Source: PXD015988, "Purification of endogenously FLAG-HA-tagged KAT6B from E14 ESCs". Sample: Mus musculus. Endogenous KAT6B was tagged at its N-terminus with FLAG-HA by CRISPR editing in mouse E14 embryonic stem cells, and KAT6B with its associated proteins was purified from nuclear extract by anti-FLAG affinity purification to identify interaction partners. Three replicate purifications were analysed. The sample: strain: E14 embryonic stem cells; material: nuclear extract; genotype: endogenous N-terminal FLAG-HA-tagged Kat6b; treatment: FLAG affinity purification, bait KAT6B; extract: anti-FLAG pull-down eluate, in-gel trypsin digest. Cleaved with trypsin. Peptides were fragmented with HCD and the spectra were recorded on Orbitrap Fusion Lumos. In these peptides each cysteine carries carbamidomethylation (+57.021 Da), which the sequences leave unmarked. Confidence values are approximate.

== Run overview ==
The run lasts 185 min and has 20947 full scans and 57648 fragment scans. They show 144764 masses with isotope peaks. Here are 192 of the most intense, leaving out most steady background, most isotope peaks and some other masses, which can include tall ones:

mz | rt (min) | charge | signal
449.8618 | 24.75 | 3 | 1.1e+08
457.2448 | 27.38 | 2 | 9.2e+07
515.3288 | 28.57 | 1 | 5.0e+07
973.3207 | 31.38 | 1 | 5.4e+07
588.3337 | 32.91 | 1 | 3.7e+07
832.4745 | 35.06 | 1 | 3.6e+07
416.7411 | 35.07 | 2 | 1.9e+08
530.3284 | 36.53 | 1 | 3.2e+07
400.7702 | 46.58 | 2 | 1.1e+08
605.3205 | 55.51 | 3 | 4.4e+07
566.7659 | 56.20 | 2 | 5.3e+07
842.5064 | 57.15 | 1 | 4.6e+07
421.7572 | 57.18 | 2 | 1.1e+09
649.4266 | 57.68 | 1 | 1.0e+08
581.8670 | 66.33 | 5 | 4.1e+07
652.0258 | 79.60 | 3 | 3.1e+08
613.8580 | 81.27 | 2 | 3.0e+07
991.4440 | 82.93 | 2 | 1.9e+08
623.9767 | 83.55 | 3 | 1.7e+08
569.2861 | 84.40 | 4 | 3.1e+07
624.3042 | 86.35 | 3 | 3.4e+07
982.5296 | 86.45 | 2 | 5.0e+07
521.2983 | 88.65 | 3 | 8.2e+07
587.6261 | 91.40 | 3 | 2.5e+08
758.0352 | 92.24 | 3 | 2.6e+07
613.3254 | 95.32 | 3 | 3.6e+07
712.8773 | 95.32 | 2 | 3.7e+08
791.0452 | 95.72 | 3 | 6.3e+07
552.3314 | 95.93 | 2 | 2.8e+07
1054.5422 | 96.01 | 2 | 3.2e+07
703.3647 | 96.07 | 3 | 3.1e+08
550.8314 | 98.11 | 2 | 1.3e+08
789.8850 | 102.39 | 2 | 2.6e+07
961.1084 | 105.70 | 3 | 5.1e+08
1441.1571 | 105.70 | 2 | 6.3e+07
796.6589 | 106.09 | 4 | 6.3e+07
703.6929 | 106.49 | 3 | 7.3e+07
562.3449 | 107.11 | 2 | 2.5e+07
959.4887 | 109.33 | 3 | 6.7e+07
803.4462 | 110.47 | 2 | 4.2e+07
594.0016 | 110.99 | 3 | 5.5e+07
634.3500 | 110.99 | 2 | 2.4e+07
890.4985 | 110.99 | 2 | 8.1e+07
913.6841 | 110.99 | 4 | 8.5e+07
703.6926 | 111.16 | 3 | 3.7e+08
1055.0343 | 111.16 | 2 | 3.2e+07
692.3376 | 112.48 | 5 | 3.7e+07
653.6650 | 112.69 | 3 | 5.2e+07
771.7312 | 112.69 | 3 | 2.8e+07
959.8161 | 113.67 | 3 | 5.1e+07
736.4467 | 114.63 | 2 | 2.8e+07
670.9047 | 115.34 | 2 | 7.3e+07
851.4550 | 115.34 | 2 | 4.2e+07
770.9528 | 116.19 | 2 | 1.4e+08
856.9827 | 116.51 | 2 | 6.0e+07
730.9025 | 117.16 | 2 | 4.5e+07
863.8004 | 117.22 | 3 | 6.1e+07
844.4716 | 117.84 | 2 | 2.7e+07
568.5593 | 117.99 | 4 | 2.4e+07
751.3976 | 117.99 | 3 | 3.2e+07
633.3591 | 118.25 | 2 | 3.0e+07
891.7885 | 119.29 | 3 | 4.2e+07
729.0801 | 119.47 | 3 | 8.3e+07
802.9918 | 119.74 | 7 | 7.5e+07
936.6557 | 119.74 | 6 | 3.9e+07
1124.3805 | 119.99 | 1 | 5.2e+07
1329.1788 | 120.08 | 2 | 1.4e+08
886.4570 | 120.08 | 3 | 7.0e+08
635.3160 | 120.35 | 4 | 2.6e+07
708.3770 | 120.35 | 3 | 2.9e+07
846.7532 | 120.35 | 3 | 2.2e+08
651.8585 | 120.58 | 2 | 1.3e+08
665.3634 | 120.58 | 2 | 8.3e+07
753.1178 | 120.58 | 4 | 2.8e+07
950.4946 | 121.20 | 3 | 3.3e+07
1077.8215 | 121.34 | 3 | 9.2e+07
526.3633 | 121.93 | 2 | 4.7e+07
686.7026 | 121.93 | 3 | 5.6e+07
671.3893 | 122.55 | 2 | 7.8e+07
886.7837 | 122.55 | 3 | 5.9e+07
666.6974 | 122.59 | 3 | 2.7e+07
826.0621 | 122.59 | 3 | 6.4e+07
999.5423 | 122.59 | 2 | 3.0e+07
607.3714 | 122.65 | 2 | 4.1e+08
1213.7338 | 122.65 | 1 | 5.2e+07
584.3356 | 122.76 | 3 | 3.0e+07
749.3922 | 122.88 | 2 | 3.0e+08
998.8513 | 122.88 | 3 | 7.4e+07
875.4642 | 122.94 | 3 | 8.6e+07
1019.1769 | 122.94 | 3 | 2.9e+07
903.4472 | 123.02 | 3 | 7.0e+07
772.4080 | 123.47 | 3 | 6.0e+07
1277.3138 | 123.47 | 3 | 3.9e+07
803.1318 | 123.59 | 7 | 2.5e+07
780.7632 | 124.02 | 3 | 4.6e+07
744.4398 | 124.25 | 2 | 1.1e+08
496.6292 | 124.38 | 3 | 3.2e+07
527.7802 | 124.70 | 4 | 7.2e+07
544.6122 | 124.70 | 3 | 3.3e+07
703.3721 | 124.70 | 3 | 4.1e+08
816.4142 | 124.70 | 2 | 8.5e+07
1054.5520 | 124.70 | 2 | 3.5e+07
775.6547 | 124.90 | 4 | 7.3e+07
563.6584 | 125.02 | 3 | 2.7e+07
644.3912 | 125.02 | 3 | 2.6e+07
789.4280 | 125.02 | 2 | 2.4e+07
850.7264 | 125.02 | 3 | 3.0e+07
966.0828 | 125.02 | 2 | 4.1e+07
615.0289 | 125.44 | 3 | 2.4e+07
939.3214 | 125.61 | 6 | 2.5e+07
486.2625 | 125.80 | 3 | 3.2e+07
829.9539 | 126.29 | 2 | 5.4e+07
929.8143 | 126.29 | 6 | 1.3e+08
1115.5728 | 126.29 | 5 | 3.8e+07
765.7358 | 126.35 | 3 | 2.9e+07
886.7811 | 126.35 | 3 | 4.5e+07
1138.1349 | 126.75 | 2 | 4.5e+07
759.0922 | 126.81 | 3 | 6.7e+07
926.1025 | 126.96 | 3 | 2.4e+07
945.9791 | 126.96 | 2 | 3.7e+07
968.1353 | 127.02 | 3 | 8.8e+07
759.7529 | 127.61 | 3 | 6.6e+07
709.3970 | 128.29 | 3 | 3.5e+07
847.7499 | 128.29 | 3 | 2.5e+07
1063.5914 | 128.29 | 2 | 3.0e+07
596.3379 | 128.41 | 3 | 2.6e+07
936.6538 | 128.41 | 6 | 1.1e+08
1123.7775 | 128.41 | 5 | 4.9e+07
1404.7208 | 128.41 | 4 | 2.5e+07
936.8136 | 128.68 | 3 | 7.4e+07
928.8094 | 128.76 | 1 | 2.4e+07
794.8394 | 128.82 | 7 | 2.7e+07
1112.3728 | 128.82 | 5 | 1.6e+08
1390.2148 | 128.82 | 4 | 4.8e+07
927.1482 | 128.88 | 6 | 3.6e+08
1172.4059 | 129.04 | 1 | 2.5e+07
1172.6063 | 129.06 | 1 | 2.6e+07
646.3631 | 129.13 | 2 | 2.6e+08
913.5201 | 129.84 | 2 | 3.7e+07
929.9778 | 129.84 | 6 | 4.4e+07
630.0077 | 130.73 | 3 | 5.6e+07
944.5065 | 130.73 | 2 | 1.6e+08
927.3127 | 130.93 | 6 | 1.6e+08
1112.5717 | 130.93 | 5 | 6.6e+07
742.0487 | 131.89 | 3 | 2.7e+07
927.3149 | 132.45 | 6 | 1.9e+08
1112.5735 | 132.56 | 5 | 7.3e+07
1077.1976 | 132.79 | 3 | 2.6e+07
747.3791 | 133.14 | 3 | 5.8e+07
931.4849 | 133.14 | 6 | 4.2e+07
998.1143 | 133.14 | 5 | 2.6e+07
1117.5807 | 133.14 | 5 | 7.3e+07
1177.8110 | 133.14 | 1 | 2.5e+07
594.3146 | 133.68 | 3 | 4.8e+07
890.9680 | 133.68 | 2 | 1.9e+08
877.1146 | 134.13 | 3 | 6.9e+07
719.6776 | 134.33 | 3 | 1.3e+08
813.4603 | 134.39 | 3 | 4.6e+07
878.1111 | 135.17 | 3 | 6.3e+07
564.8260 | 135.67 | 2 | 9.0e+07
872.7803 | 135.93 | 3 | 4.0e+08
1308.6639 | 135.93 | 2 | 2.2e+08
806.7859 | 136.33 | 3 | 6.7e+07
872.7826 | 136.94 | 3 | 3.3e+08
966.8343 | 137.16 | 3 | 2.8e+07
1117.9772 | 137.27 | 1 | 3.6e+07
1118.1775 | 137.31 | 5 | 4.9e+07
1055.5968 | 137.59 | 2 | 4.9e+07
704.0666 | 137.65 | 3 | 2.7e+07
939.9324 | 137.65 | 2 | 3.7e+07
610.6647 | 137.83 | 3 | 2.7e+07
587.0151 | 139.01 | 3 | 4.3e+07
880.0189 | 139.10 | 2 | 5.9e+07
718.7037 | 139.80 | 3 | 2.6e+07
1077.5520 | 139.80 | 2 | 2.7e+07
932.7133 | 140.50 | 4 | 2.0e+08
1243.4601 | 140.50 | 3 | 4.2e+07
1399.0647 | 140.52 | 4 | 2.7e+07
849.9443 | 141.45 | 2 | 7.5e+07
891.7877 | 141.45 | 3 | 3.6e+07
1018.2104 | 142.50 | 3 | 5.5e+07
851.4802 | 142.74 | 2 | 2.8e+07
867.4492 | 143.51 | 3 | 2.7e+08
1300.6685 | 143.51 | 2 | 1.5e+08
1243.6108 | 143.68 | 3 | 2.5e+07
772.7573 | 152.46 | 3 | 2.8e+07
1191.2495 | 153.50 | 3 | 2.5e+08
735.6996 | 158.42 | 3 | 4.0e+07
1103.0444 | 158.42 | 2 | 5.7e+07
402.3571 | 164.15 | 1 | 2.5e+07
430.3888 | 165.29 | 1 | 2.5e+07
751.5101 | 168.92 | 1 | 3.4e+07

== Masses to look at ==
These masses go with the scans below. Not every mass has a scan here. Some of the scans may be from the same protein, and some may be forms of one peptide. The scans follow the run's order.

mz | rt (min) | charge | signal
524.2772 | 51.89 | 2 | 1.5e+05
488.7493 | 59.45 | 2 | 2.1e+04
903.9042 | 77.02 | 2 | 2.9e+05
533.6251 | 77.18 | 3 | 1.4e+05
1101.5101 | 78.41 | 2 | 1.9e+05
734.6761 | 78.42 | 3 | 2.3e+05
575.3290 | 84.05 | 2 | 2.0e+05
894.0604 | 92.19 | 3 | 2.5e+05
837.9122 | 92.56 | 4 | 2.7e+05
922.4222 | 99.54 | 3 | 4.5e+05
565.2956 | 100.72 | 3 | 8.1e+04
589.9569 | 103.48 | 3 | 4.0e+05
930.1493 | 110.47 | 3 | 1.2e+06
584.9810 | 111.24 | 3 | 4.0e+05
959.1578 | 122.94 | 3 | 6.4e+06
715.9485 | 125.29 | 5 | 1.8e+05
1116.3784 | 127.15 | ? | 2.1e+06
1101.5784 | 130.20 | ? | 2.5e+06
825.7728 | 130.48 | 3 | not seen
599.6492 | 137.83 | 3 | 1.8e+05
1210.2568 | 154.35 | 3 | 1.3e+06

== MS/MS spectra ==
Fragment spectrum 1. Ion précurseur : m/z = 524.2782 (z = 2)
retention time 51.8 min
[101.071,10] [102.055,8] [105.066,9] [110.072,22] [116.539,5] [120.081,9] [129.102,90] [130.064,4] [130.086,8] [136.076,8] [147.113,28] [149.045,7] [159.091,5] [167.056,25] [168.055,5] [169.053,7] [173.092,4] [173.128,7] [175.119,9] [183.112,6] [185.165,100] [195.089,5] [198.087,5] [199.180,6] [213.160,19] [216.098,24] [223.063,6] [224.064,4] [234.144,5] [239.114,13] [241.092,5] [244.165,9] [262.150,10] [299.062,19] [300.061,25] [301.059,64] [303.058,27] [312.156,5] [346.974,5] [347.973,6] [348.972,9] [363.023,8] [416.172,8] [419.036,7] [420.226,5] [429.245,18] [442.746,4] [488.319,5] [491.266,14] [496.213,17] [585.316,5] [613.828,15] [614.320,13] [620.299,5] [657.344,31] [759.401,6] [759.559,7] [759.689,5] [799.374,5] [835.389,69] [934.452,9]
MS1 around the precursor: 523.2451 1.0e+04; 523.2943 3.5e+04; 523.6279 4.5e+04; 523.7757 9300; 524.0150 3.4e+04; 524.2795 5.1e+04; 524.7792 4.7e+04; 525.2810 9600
ID: LVSQEAWSK [very high, 99%]
Peak labels:
m/z 185.17: a2
m/z 129.10: y1-H2O
m/z 835.39: y7
m/z 147.11: y1
m/z 213.16: b2
m/z 491.27: y4
m/z 101.07: imm(Q)
m/z 934.45: y8
m/z 130.09: y1-NH3
m/z 102.06: imm(E)
m/z 159.09: imm(W)
m/z 234.14: y2
m/z 620.30: y5
m/z 420.23: y3

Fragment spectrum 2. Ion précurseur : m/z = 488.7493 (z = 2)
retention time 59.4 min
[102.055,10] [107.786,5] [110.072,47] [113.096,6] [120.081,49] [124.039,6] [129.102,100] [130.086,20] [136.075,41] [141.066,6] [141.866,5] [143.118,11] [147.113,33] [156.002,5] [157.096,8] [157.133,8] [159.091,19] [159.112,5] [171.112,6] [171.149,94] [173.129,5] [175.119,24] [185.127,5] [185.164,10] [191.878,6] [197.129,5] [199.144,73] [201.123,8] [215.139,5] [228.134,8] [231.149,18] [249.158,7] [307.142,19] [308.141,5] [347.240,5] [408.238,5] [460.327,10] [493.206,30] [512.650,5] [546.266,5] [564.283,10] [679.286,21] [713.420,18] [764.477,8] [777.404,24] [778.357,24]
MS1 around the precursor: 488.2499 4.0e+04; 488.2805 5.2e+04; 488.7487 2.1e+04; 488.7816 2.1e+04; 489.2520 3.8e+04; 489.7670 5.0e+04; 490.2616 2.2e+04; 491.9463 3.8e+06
ID: VVVWGECK [very high, 99%]
Peak labels:
m/z 129.10: y1-H2O
m/z 171.15: a2
m/z 199.14: b2
m/z 147.11: y1
m/z 493.21: y4
m/z 778.36: y6
m/z 679.29: y5
m/z 130.09: y1-NH3
m/z 307.14: y2
m/z 159.09: imm(W)
m/z 102.06: imm(E)

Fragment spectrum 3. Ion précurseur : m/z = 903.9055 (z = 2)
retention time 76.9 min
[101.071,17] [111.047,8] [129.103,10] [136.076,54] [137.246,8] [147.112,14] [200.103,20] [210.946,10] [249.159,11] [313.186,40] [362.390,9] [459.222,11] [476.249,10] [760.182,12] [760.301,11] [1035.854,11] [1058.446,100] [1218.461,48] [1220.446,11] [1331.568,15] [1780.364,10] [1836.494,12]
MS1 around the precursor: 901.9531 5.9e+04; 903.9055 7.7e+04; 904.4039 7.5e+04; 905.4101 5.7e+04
ID: QALYLCPSTCSDYTK [high, 90%]
Peak labels:
m/z 1058.45: y9
m/z 136.08: imm(Y)
m/z 313.19: b3
m/z 200.10: b2
m/z 101.07: a1
m/z 1331.57: y11
m/z 147.11: y1
m/z 459.22: b4-NH3
m/z 476.25: b4
m/z 129.10: y1-H2O

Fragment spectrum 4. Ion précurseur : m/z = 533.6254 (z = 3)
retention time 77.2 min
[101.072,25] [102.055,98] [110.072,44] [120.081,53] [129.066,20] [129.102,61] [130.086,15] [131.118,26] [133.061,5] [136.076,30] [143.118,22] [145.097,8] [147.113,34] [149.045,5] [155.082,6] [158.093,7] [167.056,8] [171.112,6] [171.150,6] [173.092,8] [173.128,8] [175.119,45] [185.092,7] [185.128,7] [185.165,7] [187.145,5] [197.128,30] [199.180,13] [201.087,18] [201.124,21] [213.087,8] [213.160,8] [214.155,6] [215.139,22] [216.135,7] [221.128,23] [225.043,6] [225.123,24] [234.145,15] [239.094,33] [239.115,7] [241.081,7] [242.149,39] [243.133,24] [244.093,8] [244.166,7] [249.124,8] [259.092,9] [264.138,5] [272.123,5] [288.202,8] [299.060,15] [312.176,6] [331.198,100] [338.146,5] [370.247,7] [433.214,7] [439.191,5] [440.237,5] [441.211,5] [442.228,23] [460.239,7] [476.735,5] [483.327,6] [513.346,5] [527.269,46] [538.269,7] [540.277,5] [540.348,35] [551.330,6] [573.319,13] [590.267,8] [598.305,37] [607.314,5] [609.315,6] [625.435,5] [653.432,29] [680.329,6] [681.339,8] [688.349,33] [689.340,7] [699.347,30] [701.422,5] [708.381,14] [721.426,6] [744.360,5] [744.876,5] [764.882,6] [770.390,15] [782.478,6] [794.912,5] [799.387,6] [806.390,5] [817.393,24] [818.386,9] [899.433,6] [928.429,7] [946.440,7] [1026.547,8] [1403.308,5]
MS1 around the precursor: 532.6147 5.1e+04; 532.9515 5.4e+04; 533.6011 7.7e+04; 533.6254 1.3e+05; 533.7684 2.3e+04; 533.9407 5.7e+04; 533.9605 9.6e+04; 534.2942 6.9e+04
ID: KLQLGIEEDLEPSK [very high, 99%]
Peak labels:
m/z 331.20: y3
m/z 102.06: imm(E)
m/z 129.10: y1-H2O
m/z 540.35: b5
m/z 147.11: y1
m/z 688.35: y6
m/z 653.43: b6
m/z 101.07: imm(Q)
m/z 817.39: y7
m/z 442.23: y4-H2O
m/z 234.15: y2
m/z 130.09: y1-NH3
m/z 573.32: y5
m/z 1026.55: b9
m/z 216.14: y2-H2O
m/z 946.44: y8
m/z 928.43: y8-H2O
m/z 370.25: b3
m/z 460.24: y4
m/z 782.48: b7
m/z 799.39: y7-H2O
m/z 483.33: b4
m/z 625.44: a6

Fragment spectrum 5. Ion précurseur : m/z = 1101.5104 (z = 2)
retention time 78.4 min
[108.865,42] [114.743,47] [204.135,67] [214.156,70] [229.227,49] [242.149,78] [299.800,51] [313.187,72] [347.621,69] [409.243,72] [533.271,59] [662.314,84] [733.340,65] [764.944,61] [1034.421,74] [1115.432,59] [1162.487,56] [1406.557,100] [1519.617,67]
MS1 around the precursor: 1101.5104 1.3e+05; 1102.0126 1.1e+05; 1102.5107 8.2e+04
ID: QLALEQLDEQDGEAEQSNGK [high, 90%]
Peak labels:
m/z 1406.56: y13
m/z 662.31: y6
m/z 242.15: b2
m/z 1034.42: y10
m/z 313.19: b3
m/z 409.24: b4-NH3
m/z 214.16: a2
m/z 204.14: y2
m/z 733.34: y7
m/z 533.27: y5
m/z 1162.49: y11

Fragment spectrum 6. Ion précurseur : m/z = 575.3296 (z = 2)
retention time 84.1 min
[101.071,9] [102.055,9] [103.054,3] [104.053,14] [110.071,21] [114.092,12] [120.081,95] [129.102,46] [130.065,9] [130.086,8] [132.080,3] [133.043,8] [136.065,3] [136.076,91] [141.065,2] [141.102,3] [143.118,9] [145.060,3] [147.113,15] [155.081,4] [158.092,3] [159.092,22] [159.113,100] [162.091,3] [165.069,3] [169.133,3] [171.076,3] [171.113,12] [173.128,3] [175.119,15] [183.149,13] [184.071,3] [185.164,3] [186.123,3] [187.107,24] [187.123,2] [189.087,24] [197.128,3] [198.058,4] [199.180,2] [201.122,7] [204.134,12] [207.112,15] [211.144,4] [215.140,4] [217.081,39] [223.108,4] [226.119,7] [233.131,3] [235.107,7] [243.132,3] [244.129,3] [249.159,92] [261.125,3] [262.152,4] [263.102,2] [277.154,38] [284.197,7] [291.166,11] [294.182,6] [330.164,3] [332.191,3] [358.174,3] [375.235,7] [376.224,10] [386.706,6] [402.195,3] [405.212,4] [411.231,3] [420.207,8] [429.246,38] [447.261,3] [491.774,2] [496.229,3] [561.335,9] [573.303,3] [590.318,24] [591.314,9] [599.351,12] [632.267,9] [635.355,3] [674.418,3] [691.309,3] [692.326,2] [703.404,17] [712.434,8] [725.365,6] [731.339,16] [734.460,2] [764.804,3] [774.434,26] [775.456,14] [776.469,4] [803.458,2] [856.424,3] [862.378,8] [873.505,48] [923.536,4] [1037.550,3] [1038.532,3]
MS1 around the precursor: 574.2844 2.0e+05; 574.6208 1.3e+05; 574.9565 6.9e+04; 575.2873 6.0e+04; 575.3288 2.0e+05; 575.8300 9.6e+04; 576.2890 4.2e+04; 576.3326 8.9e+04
ID: YIVAIGLESGK [very high, 99%]
Peak labels:
m/z 249.16: a2
m/z 136.08: imm(Y)
m/z 873.51: y9
m/z 129.10: y1-H2O
m/z 429.25: b4-H2O
m/z 277.15: b2
m/z 774.43: y8
m/z 590.32: y6
m/z 187.11: y2-NH3
m/z 703.40: y7
m/z 147.11: y1
m/z 204.13: y2
m/z 599.35: b6-H2O
m/z 291.17: y3
m/z 376.22: b3
m/z 102.06: imm(E)
m/z 130.09: y1-NH3
m/z 420.21: y4
m/z 712.43: b7-H2O
m/z 284.20: internal IVA
m/z 330.16: internal LES
m/z 447.26: b4
m/z 402.20: y4-H2O
m/z 186.12: y2-H2O

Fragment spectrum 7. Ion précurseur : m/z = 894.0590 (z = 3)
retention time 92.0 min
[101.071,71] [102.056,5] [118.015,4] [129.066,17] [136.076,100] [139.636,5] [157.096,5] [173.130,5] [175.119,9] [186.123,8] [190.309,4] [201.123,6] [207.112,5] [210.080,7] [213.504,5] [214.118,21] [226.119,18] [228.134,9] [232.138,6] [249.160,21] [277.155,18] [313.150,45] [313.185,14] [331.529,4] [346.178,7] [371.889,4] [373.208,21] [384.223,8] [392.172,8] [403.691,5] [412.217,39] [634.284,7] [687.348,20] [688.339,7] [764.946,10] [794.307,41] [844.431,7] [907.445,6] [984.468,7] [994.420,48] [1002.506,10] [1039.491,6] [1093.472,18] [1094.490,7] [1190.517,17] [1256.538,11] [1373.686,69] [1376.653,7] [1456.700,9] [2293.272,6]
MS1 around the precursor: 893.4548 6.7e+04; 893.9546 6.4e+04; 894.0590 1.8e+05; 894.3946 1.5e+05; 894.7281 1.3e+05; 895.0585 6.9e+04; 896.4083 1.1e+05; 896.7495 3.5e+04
ID: NVVQQQFCGEYAYVTVCNQCGR [very high, 99%]
Peak labels:
m/z 136.08: imm(Y)
m/z 101.07: imm(Q)
m/z 994.42: y8
m/z 794.31: y6
m/z 214.12: b2
m/z 1093.47: y9
m/z 1190.52: b10
m/z 313.19: b3
m/z 1256.54: y10
m/z 175.12: y1
m/z 186.12: a2
m/z 392.17: y3
m/z 844.43: b7
m/z 634.28: y5
m/z 232.14: y2
m/z 102.06: imm(E)

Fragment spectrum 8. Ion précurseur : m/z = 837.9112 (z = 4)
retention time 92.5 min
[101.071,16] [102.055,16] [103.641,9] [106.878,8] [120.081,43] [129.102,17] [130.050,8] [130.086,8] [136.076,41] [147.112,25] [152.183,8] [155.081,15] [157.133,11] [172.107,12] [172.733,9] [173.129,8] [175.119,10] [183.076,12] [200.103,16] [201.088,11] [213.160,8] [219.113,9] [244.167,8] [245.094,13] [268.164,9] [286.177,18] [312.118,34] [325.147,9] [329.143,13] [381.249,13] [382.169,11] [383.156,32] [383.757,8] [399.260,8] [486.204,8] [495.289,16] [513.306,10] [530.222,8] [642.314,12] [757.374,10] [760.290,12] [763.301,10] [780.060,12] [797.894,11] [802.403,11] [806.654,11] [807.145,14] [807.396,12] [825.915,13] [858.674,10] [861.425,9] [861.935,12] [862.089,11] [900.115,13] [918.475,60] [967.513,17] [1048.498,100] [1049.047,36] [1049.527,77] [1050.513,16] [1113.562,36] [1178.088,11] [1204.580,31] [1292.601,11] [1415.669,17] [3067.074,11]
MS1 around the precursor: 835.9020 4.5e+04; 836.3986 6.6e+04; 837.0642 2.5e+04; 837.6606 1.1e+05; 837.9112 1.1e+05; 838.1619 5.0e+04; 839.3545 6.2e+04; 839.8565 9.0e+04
ID: unassigned

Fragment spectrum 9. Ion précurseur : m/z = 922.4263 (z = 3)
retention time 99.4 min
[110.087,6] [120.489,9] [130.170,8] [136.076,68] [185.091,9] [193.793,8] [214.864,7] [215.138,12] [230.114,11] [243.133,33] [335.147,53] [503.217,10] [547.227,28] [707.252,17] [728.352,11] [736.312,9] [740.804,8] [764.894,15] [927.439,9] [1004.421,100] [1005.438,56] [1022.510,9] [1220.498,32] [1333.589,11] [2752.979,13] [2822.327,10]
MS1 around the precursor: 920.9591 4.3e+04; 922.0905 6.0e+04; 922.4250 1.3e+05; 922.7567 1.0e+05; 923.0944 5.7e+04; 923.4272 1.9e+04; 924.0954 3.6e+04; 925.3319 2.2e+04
ID: IEVGDVNPSQTQYISEPSLCPDCR selected as M+1 [moderate, 80%]; IEVGDVN[Deamidated]PSQTQYISEPSLCPDCR [very low, 10%]
Peak labels for the first candidate:
m/z 1004.42: y8
m/z 136.08: imm(Y)
m/z 335.15: y2
m/z 243.13: b2
m/z 1220.50: y10
m/z 547.23: y4
m/z 707.25: y5
m/z 215.14: a2
m/z 1333.59: y11
m/z 230.11: internal QT
m/z 185.09: internal PS

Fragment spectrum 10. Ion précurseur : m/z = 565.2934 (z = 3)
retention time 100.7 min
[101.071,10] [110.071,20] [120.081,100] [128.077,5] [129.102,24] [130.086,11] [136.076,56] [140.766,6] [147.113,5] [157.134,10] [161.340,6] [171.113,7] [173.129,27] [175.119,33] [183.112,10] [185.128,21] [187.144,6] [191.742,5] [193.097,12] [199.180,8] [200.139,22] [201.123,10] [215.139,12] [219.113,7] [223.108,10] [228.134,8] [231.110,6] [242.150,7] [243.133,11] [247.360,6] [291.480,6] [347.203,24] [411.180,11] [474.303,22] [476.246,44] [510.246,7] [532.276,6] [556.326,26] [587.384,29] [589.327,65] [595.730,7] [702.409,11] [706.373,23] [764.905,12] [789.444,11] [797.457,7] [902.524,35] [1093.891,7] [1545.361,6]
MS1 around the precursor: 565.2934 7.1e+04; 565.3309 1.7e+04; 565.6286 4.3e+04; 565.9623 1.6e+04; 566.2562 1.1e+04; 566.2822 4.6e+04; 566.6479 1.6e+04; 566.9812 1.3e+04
ID: LCHVFFTSLLETAR [very high, 99%]
Peak labels:
m/z 120.08: imm(F)
m/z 589.33: y5
m/z 476.25: y4
m/z 175.12: y1
m/z 347.20: y3
m/z 110.07: imm(H)
m/z 702.41: y6
m/z 789.44: y7
m/z 411.18: b3
m/z 510.25: b4

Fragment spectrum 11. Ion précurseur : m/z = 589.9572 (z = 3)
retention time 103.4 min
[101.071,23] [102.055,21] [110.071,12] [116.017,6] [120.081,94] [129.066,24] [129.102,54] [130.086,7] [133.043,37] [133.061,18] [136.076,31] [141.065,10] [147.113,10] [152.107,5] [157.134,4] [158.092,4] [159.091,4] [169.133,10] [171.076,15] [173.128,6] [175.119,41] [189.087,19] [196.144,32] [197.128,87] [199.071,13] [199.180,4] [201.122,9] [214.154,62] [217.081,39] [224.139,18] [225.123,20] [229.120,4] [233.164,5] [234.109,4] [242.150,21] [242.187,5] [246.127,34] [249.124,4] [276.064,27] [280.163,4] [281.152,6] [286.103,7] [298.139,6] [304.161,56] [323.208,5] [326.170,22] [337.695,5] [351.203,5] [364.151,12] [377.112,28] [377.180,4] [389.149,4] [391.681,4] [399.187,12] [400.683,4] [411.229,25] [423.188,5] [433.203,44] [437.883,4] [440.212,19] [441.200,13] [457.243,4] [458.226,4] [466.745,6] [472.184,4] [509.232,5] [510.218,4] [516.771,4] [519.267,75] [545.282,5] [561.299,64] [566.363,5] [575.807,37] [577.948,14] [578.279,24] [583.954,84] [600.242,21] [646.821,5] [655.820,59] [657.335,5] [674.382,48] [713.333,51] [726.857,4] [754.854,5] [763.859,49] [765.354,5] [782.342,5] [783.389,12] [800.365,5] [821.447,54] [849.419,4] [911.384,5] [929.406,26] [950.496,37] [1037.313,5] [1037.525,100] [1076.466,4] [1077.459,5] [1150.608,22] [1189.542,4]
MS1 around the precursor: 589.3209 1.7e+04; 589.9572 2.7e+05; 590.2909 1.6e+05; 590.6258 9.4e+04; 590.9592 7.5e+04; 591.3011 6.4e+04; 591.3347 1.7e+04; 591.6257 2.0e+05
ID: QLTDCISEFLKEER [very high, 99%]
Peak labels:
m/z 1037.53: y8
m/z 120.08: imm(F)
m/z 583.95: prec-H2O+++
m/z 519.27: y8++
m/z 561.30: y4
m/z 214.15: a2
m/z 655.82: y10++
m/z 304.16: y2
m/z 821.45: y6
m/z 713.33: y11++
m/z 763.86: y12++
m/z 674.38: y5
m/z 433.20: y3
m/z 175.12: y1
m/z 217.08: internal TD
m/z 575.81: y9++
m/z 950.50: y7
m/z 133.04: imm(C(cam))
m/z 377.11: internal TDC
m/z 276.06: internal DC
m/z 929.41: b8-H2O
m/z 411.23: y6++
m/z 101.07: a1
m/z 1150.61: y9
m/z 326.17: b3-NH3
m/z 600.24: b5-H2O
m/z 102.06: imm(E)
m/z 242.15: b2
m/z 225.12: b2-NH3
m/z 440.21: b4-H2O
m/z 189.09: internal TD-CO
m/z 224.14: b2-H2O
m/z 199.07: internal TD-H2O
m/z 441.20: b4-NH3
m/z 364.15: internal SEF
m/z 201.12: internal IS
m/z 281.15: y4++
m/z 173.13: internal IS-CO
m/z 466.75: y7-H2O++
m/z 337.70: y5++
m/z 1077.46: b9-NH3
m/z 242.19: internal LK
m/z 754.85: y12-H2O++
m/z 800.37: b7-H2O
m/z 646.82: y10-H2O++
m/z 1189.54: b10-H2O
m/z 389.15: internal DCI
m/z 458.23: b4
m/z 1076.47: b9-H2O
m/z 158.09: y1-NH3

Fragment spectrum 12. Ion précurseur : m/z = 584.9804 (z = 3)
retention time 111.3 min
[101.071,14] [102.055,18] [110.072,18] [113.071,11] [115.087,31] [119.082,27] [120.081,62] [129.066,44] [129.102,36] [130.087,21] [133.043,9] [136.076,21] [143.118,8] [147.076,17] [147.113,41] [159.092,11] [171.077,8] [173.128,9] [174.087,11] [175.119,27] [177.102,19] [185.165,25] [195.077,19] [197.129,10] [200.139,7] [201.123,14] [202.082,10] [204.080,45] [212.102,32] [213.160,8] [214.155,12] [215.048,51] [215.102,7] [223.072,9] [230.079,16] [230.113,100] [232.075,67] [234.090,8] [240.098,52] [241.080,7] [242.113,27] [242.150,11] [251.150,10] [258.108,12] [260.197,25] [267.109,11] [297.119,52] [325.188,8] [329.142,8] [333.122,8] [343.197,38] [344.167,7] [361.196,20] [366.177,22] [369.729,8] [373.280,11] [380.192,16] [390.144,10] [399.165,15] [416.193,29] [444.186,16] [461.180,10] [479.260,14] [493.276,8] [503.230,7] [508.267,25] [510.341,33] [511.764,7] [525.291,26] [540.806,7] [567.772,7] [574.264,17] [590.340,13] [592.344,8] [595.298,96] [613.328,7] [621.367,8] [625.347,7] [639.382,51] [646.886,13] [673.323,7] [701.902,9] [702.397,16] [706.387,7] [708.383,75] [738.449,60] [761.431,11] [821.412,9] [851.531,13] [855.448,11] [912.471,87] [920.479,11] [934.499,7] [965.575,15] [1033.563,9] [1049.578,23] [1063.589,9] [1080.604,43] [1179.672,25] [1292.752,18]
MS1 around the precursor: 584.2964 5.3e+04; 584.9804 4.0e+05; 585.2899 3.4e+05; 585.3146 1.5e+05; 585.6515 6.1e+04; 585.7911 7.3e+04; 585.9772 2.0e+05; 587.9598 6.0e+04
ID: ACTQLVDNLVEHILK [very high, 99%]
Peak labels:
m/z 232.08: b2
m/z 738.45: y6
m/z 639.38: y5
m/z 204.08: a2
m/z 1080.60: y9
m/z 147.11: y1
m/z 343.20: internal TQL
m/z 129.10: y1-H2O
m/z 510.34: y4
m/z 1179.67: y10
m/z 260.20: y2
m/z 366.18: internal VEH
m/z 130.09: y1-NH3
m/z 102.06: imm(E)
m/z 110.07: imm(H)
m/z 1292.75: y11
m/z 574.26: b5
m/z 380.19: internal EHI
m/z 702.40: y12-NH3++
m/z 965.58: y8
m/z 479.26: internal LVEH
m/z 101.07: imm(Q)
m/z 590.34: y10++
m/z 851.53: y7
m/z 646.89: y11++
m/z 761.43: y13++
m/z 373.28: y3
m/z 390.14: internal CTQ
m/z 461.18: b4
m/z 133.04: imm(C(cam))
m/z 701.90: y12-H2O++
m/z 493.28: internal EHIL
m/z 325.19: internal TQL-H2O
m/z 621.37: y5-H2O
m/z 333.12: b3
m/z 369.73: y6++
m/z 503.23: internal CTQL
m/z 540.81: y9++
Probable co-eluting peptide: EQGFLSFWR (2+), giving y1 175.12, b2 258.11, y2 361.20, y3 508.27, y4 595.30, y5 708.38, y6 855.45, y7 912.47

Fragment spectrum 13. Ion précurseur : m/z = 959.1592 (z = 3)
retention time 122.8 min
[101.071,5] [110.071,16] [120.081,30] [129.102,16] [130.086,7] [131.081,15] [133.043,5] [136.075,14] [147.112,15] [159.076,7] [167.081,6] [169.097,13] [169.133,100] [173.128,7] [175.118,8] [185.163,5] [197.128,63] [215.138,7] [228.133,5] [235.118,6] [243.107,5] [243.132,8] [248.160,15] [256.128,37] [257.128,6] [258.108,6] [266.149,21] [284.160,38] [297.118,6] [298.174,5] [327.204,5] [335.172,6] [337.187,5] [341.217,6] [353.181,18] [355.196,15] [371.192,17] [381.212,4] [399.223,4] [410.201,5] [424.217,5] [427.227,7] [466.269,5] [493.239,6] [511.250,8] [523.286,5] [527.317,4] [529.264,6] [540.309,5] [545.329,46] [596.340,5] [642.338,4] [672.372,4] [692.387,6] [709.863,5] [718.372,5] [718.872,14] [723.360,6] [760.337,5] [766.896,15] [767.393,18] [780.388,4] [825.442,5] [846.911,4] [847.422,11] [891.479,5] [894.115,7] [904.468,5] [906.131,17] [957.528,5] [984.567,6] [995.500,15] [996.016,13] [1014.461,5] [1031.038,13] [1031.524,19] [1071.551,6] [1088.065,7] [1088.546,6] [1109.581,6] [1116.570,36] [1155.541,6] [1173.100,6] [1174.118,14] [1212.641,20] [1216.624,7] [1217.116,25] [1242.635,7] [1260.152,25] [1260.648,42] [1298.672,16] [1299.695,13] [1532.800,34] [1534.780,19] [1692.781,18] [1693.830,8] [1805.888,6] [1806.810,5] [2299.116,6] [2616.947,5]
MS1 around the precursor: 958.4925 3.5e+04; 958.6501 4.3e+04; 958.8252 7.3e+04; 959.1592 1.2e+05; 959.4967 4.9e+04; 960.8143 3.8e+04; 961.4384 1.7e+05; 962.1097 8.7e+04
ID: SAPVSSIGNAALLCPHGGLMFTFPSLTK selected as M+2 [very high, 99%]
Peak labels:
m/z 545.33: y5
m/z 1260.65: y24++ iso1
m/z 284.16: internal PVS
m/z 256.13: b3
m/z 1116.57: y21++
m/z 1532.80: y14
m/z 120.08: imm(F)
m/z 1260.15: y24++
m/z 1217.12: y23++ iso1
m/z 266.15: internal PVS-H2O
m/z 767.39: y14++ iso1
m/z 371.19: internal PVSS
m/z 110.07: imm(H)
m/z 129.10: y1-H2O
m/z 1298.67: y12
m/z 131.08: a2
m/z 766.90: y14++
m/z 248.16: y2
m/z 147.11: y1
m/z 355.20: b4
m/z 995.50: y18++
m/z 718.87: y13++ iso1
m/z 1031.04: y19++
m/z 511.25: b6-H2O
m/z 1216.62: y23++
m/z 1088.07: y20++
m/z 159.08: b2
m/z 130.09: y1-NH3
m/z 1071.55: y9
m/z 692.39: y6
m/z 1173.10: y22++
m/z 529.26: b6
m/z 1805.89: y16
m/z 133.04: imm(C(cam))
m/z 243.11: internal GNA
m/z 298.17: internal PSL
m/z 327.20: a4
m/z 337.19: b4-H2O
m/z 709.86: y13-NH3++
m/z 228.13: a3
m/z 718.37: y13++
m/z 424.22: b5-H2O
m/z 642.34: b7
m/z 846.91: y15++
m/z 527.32: y5-H2O
m/z 399.22: internal PSLT

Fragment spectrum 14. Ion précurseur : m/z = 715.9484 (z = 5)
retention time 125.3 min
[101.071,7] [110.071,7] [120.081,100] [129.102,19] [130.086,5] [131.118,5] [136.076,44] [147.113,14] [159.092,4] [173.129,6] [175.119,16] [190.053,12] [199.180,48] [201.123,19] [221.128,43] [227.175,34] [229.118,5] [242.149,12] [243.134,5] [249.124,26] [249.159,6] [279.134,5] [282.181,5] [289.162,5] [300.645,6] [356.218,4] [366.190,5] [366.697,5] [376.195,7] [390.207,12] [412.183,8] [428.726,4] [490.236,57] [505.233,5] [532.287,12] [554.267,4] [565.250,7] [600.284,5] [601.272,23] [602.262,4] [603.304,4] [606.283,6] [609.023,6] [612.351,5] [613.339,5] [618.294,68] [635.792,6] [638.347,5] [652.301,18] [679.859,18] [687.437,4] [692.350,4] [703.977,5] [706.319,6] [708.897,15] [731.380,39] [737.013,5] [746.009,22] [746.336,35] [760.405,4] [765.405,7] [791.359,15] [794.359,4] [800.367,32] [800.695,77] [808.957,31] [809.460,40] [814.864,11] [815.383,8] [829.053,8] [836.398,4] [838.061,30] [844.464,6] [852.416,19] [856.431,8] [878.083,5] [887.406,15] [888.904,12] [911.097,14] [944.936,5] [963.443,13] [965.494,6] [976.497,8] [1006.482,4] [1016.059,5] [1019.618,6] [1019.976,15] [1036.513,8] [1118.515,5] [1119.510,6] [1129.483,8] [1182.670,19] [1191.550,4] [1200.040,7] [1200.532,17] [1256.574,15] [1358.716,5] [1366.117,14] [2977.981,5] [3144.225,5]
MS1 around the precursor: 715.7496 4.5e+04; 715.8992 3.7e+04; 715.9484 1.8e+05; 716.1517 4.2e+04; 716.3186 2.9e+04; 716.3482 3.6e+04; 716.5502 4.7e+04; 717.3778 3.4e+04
ID: GDGIHGGKDYEPQTICEHLQYLFALLQNSNR selected as M+2 [high, 90%]
Peak labels:
m/z 120.08: imm(F)
m/z 800.70: b21+++ iso1
m/z 618.29: y5
m/z 490.24: y4
m/z 136.08: imm(Y)
m/z 731.38: y6
m/z 800.37: b21+++
m/z 838.06: b22+++
m/z 601.27: y5-NH3
m/z 746.01: b20+++
m/z 1200.53: b21++ iso1
m/z 175.12: y1
m/z 1256.57: b22++
m/z 1129.48: b11
m/z 376.20: y3
m/z 101.07: imm(Q)
m/z 110.07: imm(H)
m/z 1200.04: b21++
m/z 565.25: b11++
m/z 300.65: y5-H2O++
m/z 844.46: y7
m/z 600.28: y5-H2O
m/z 289.16: y2
m/z 1118.52: b20++
m/z 366.19: y6++

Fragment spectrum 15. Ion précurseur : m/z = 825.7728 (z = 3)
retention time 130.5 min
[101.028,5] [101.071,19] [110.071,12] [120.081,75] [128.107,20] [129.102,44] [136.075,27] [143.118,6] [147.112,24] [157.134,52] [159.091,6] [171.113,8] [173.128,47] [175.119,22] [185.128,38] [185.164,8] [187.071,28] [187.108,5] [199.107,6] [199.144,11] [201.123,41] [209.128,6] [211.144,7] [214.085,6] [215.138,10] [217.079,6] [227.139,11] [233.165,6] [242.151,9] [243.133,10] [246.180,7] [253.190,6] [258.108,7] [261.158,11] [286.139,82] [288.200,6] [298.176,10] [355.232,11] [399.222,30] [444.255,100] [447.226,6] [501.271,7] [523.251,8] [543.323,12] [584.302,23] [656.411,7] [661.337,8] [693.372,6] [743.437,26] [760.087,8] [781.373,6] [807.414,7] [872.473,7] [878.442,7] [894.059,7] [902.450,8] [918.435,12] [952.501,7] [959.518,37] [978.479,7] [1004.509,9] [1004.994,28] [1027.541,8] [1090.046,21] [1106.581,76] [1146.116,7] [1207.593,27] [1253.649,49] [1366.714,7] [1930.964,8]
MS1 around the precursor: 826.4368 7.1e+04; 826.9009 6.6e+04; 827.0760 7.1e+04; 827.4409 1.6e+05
ID: AIIGLGFAFIQHPSLMFEQEVK [high, 90%]
Peak labels:
m/z 120.08: imm(F)
m/z 157.13: a2
m/z 129.10: y1-H2O
m/z 185.13: b2
m/z 1207.59: y10
m/z 743.44: b8
m/z 147.11: y1
m/z 101.07: imm(Q)
m/z 110.07: imm(H)
m/z 355.23: b4
m/z 298.18: internal PSL
m/z 1004.51: y17++
m/z 902.45: y15++
m/z 246.18: y2

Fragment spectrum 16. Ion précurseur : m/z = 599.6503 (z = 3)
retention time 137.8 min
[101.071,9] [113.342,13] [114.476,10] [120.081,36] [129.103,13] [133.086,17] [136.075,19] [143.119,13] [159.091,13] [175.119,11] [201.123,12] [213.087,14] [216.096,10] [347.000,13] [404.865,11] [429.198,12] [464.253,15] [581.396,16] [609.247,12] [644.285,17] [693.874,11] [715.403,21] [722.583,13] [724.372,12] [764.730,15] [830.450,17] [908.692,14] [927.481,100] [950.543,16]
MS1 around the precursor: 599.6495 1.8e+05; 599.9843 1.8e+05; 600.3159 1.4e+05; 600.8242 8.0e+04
ID: ADEITNLIPDIENALR [high, 90%]
Peak labels:
m/z 927.48: y8
m/z 715.40: y6
m/z 830.45: y7
m/z 644.29: b6
m/z 464.25: y8++
m/z 429.20: b4
m/z 175.12: y1

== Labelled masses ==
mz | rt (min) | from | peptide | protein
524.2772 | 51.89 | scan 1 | LVSQEAWSK | Usp48
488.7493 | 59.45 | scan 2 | VVVWGECK | Elp2
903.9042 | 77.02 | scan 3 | QALYLCPSTCSDYTK | Usp48
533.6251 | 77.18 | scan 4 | KLQLGIEEDLEPSK | Usp48
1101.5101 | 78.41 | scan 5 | QLALEQLDEQDGEAEQSNGK | Usp48
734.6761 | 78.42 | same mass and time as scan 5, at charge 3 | QLALEQLDEQDGEAEQSNGK | Usp48
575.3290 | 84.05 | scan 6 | YIVAIGLESGK | Elp2
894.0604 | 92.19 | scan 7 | NVVQQQFCGEYAYVTVCNQCGR | Usp48
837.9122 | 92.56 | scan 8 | not assigned | -
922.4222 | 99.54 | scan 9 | IEVGDVNPSQTQYISEPSLCPDCR selected as M+1 (uncertain) | Usp48
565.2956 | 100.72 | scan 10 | LCHVFFTSLLETAR | Exoc8
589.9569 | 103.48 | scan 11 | QLTDCISEFLKEER | Usp48
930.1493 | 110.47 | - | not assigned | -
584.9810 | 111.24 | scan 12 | ACTQLVDNLVEHILK | Nipbl
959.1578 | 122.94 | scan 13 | SAPVSSIGNAALLCPHGGLMFTFPSLTK selected as M+2 | Usp48
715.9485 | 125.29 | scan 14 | GDGIHGGKDYEPQTICEHLQYLFALLQNSNR selected as M+2 | Usp48
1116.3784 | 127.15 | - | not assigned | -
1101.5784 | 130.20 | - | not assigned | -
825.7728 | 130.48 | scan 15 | AIIGLGFAFIQHPSLMFEQEVK | Nipbl
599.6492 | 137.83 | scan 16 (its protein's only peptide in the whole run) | ADEITNLIPDIENALR | Mcm8 (rests on one peptide)
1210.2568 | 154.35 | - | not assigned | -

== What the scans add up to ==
- Scans 1, 3, 4, 5, 7, 9, 11, 13 and 14: 9 peptides of Ubiquitin carboxyl-terminal hydrolase 48 (Usp48, Q3V0C5). These scans cover residues 115-160, 207-228, 248-261, 381-394, 602-621, 665-673, 762-789 and 839-862 of its 1052 residues.
- Scans 2 and 6: 2 peptides of Elongator complex protein 2 (Elp2, Q91WG4). These scans cover residues 693-700 and 738-748 of its 831 residues.
- Scans 12 and 15: 2 peptides of Nipped-B-like protein (Nipbl, Q6KCD5). These scans cover residues 1964-1978 and 2186-2207 of its 2798 residues.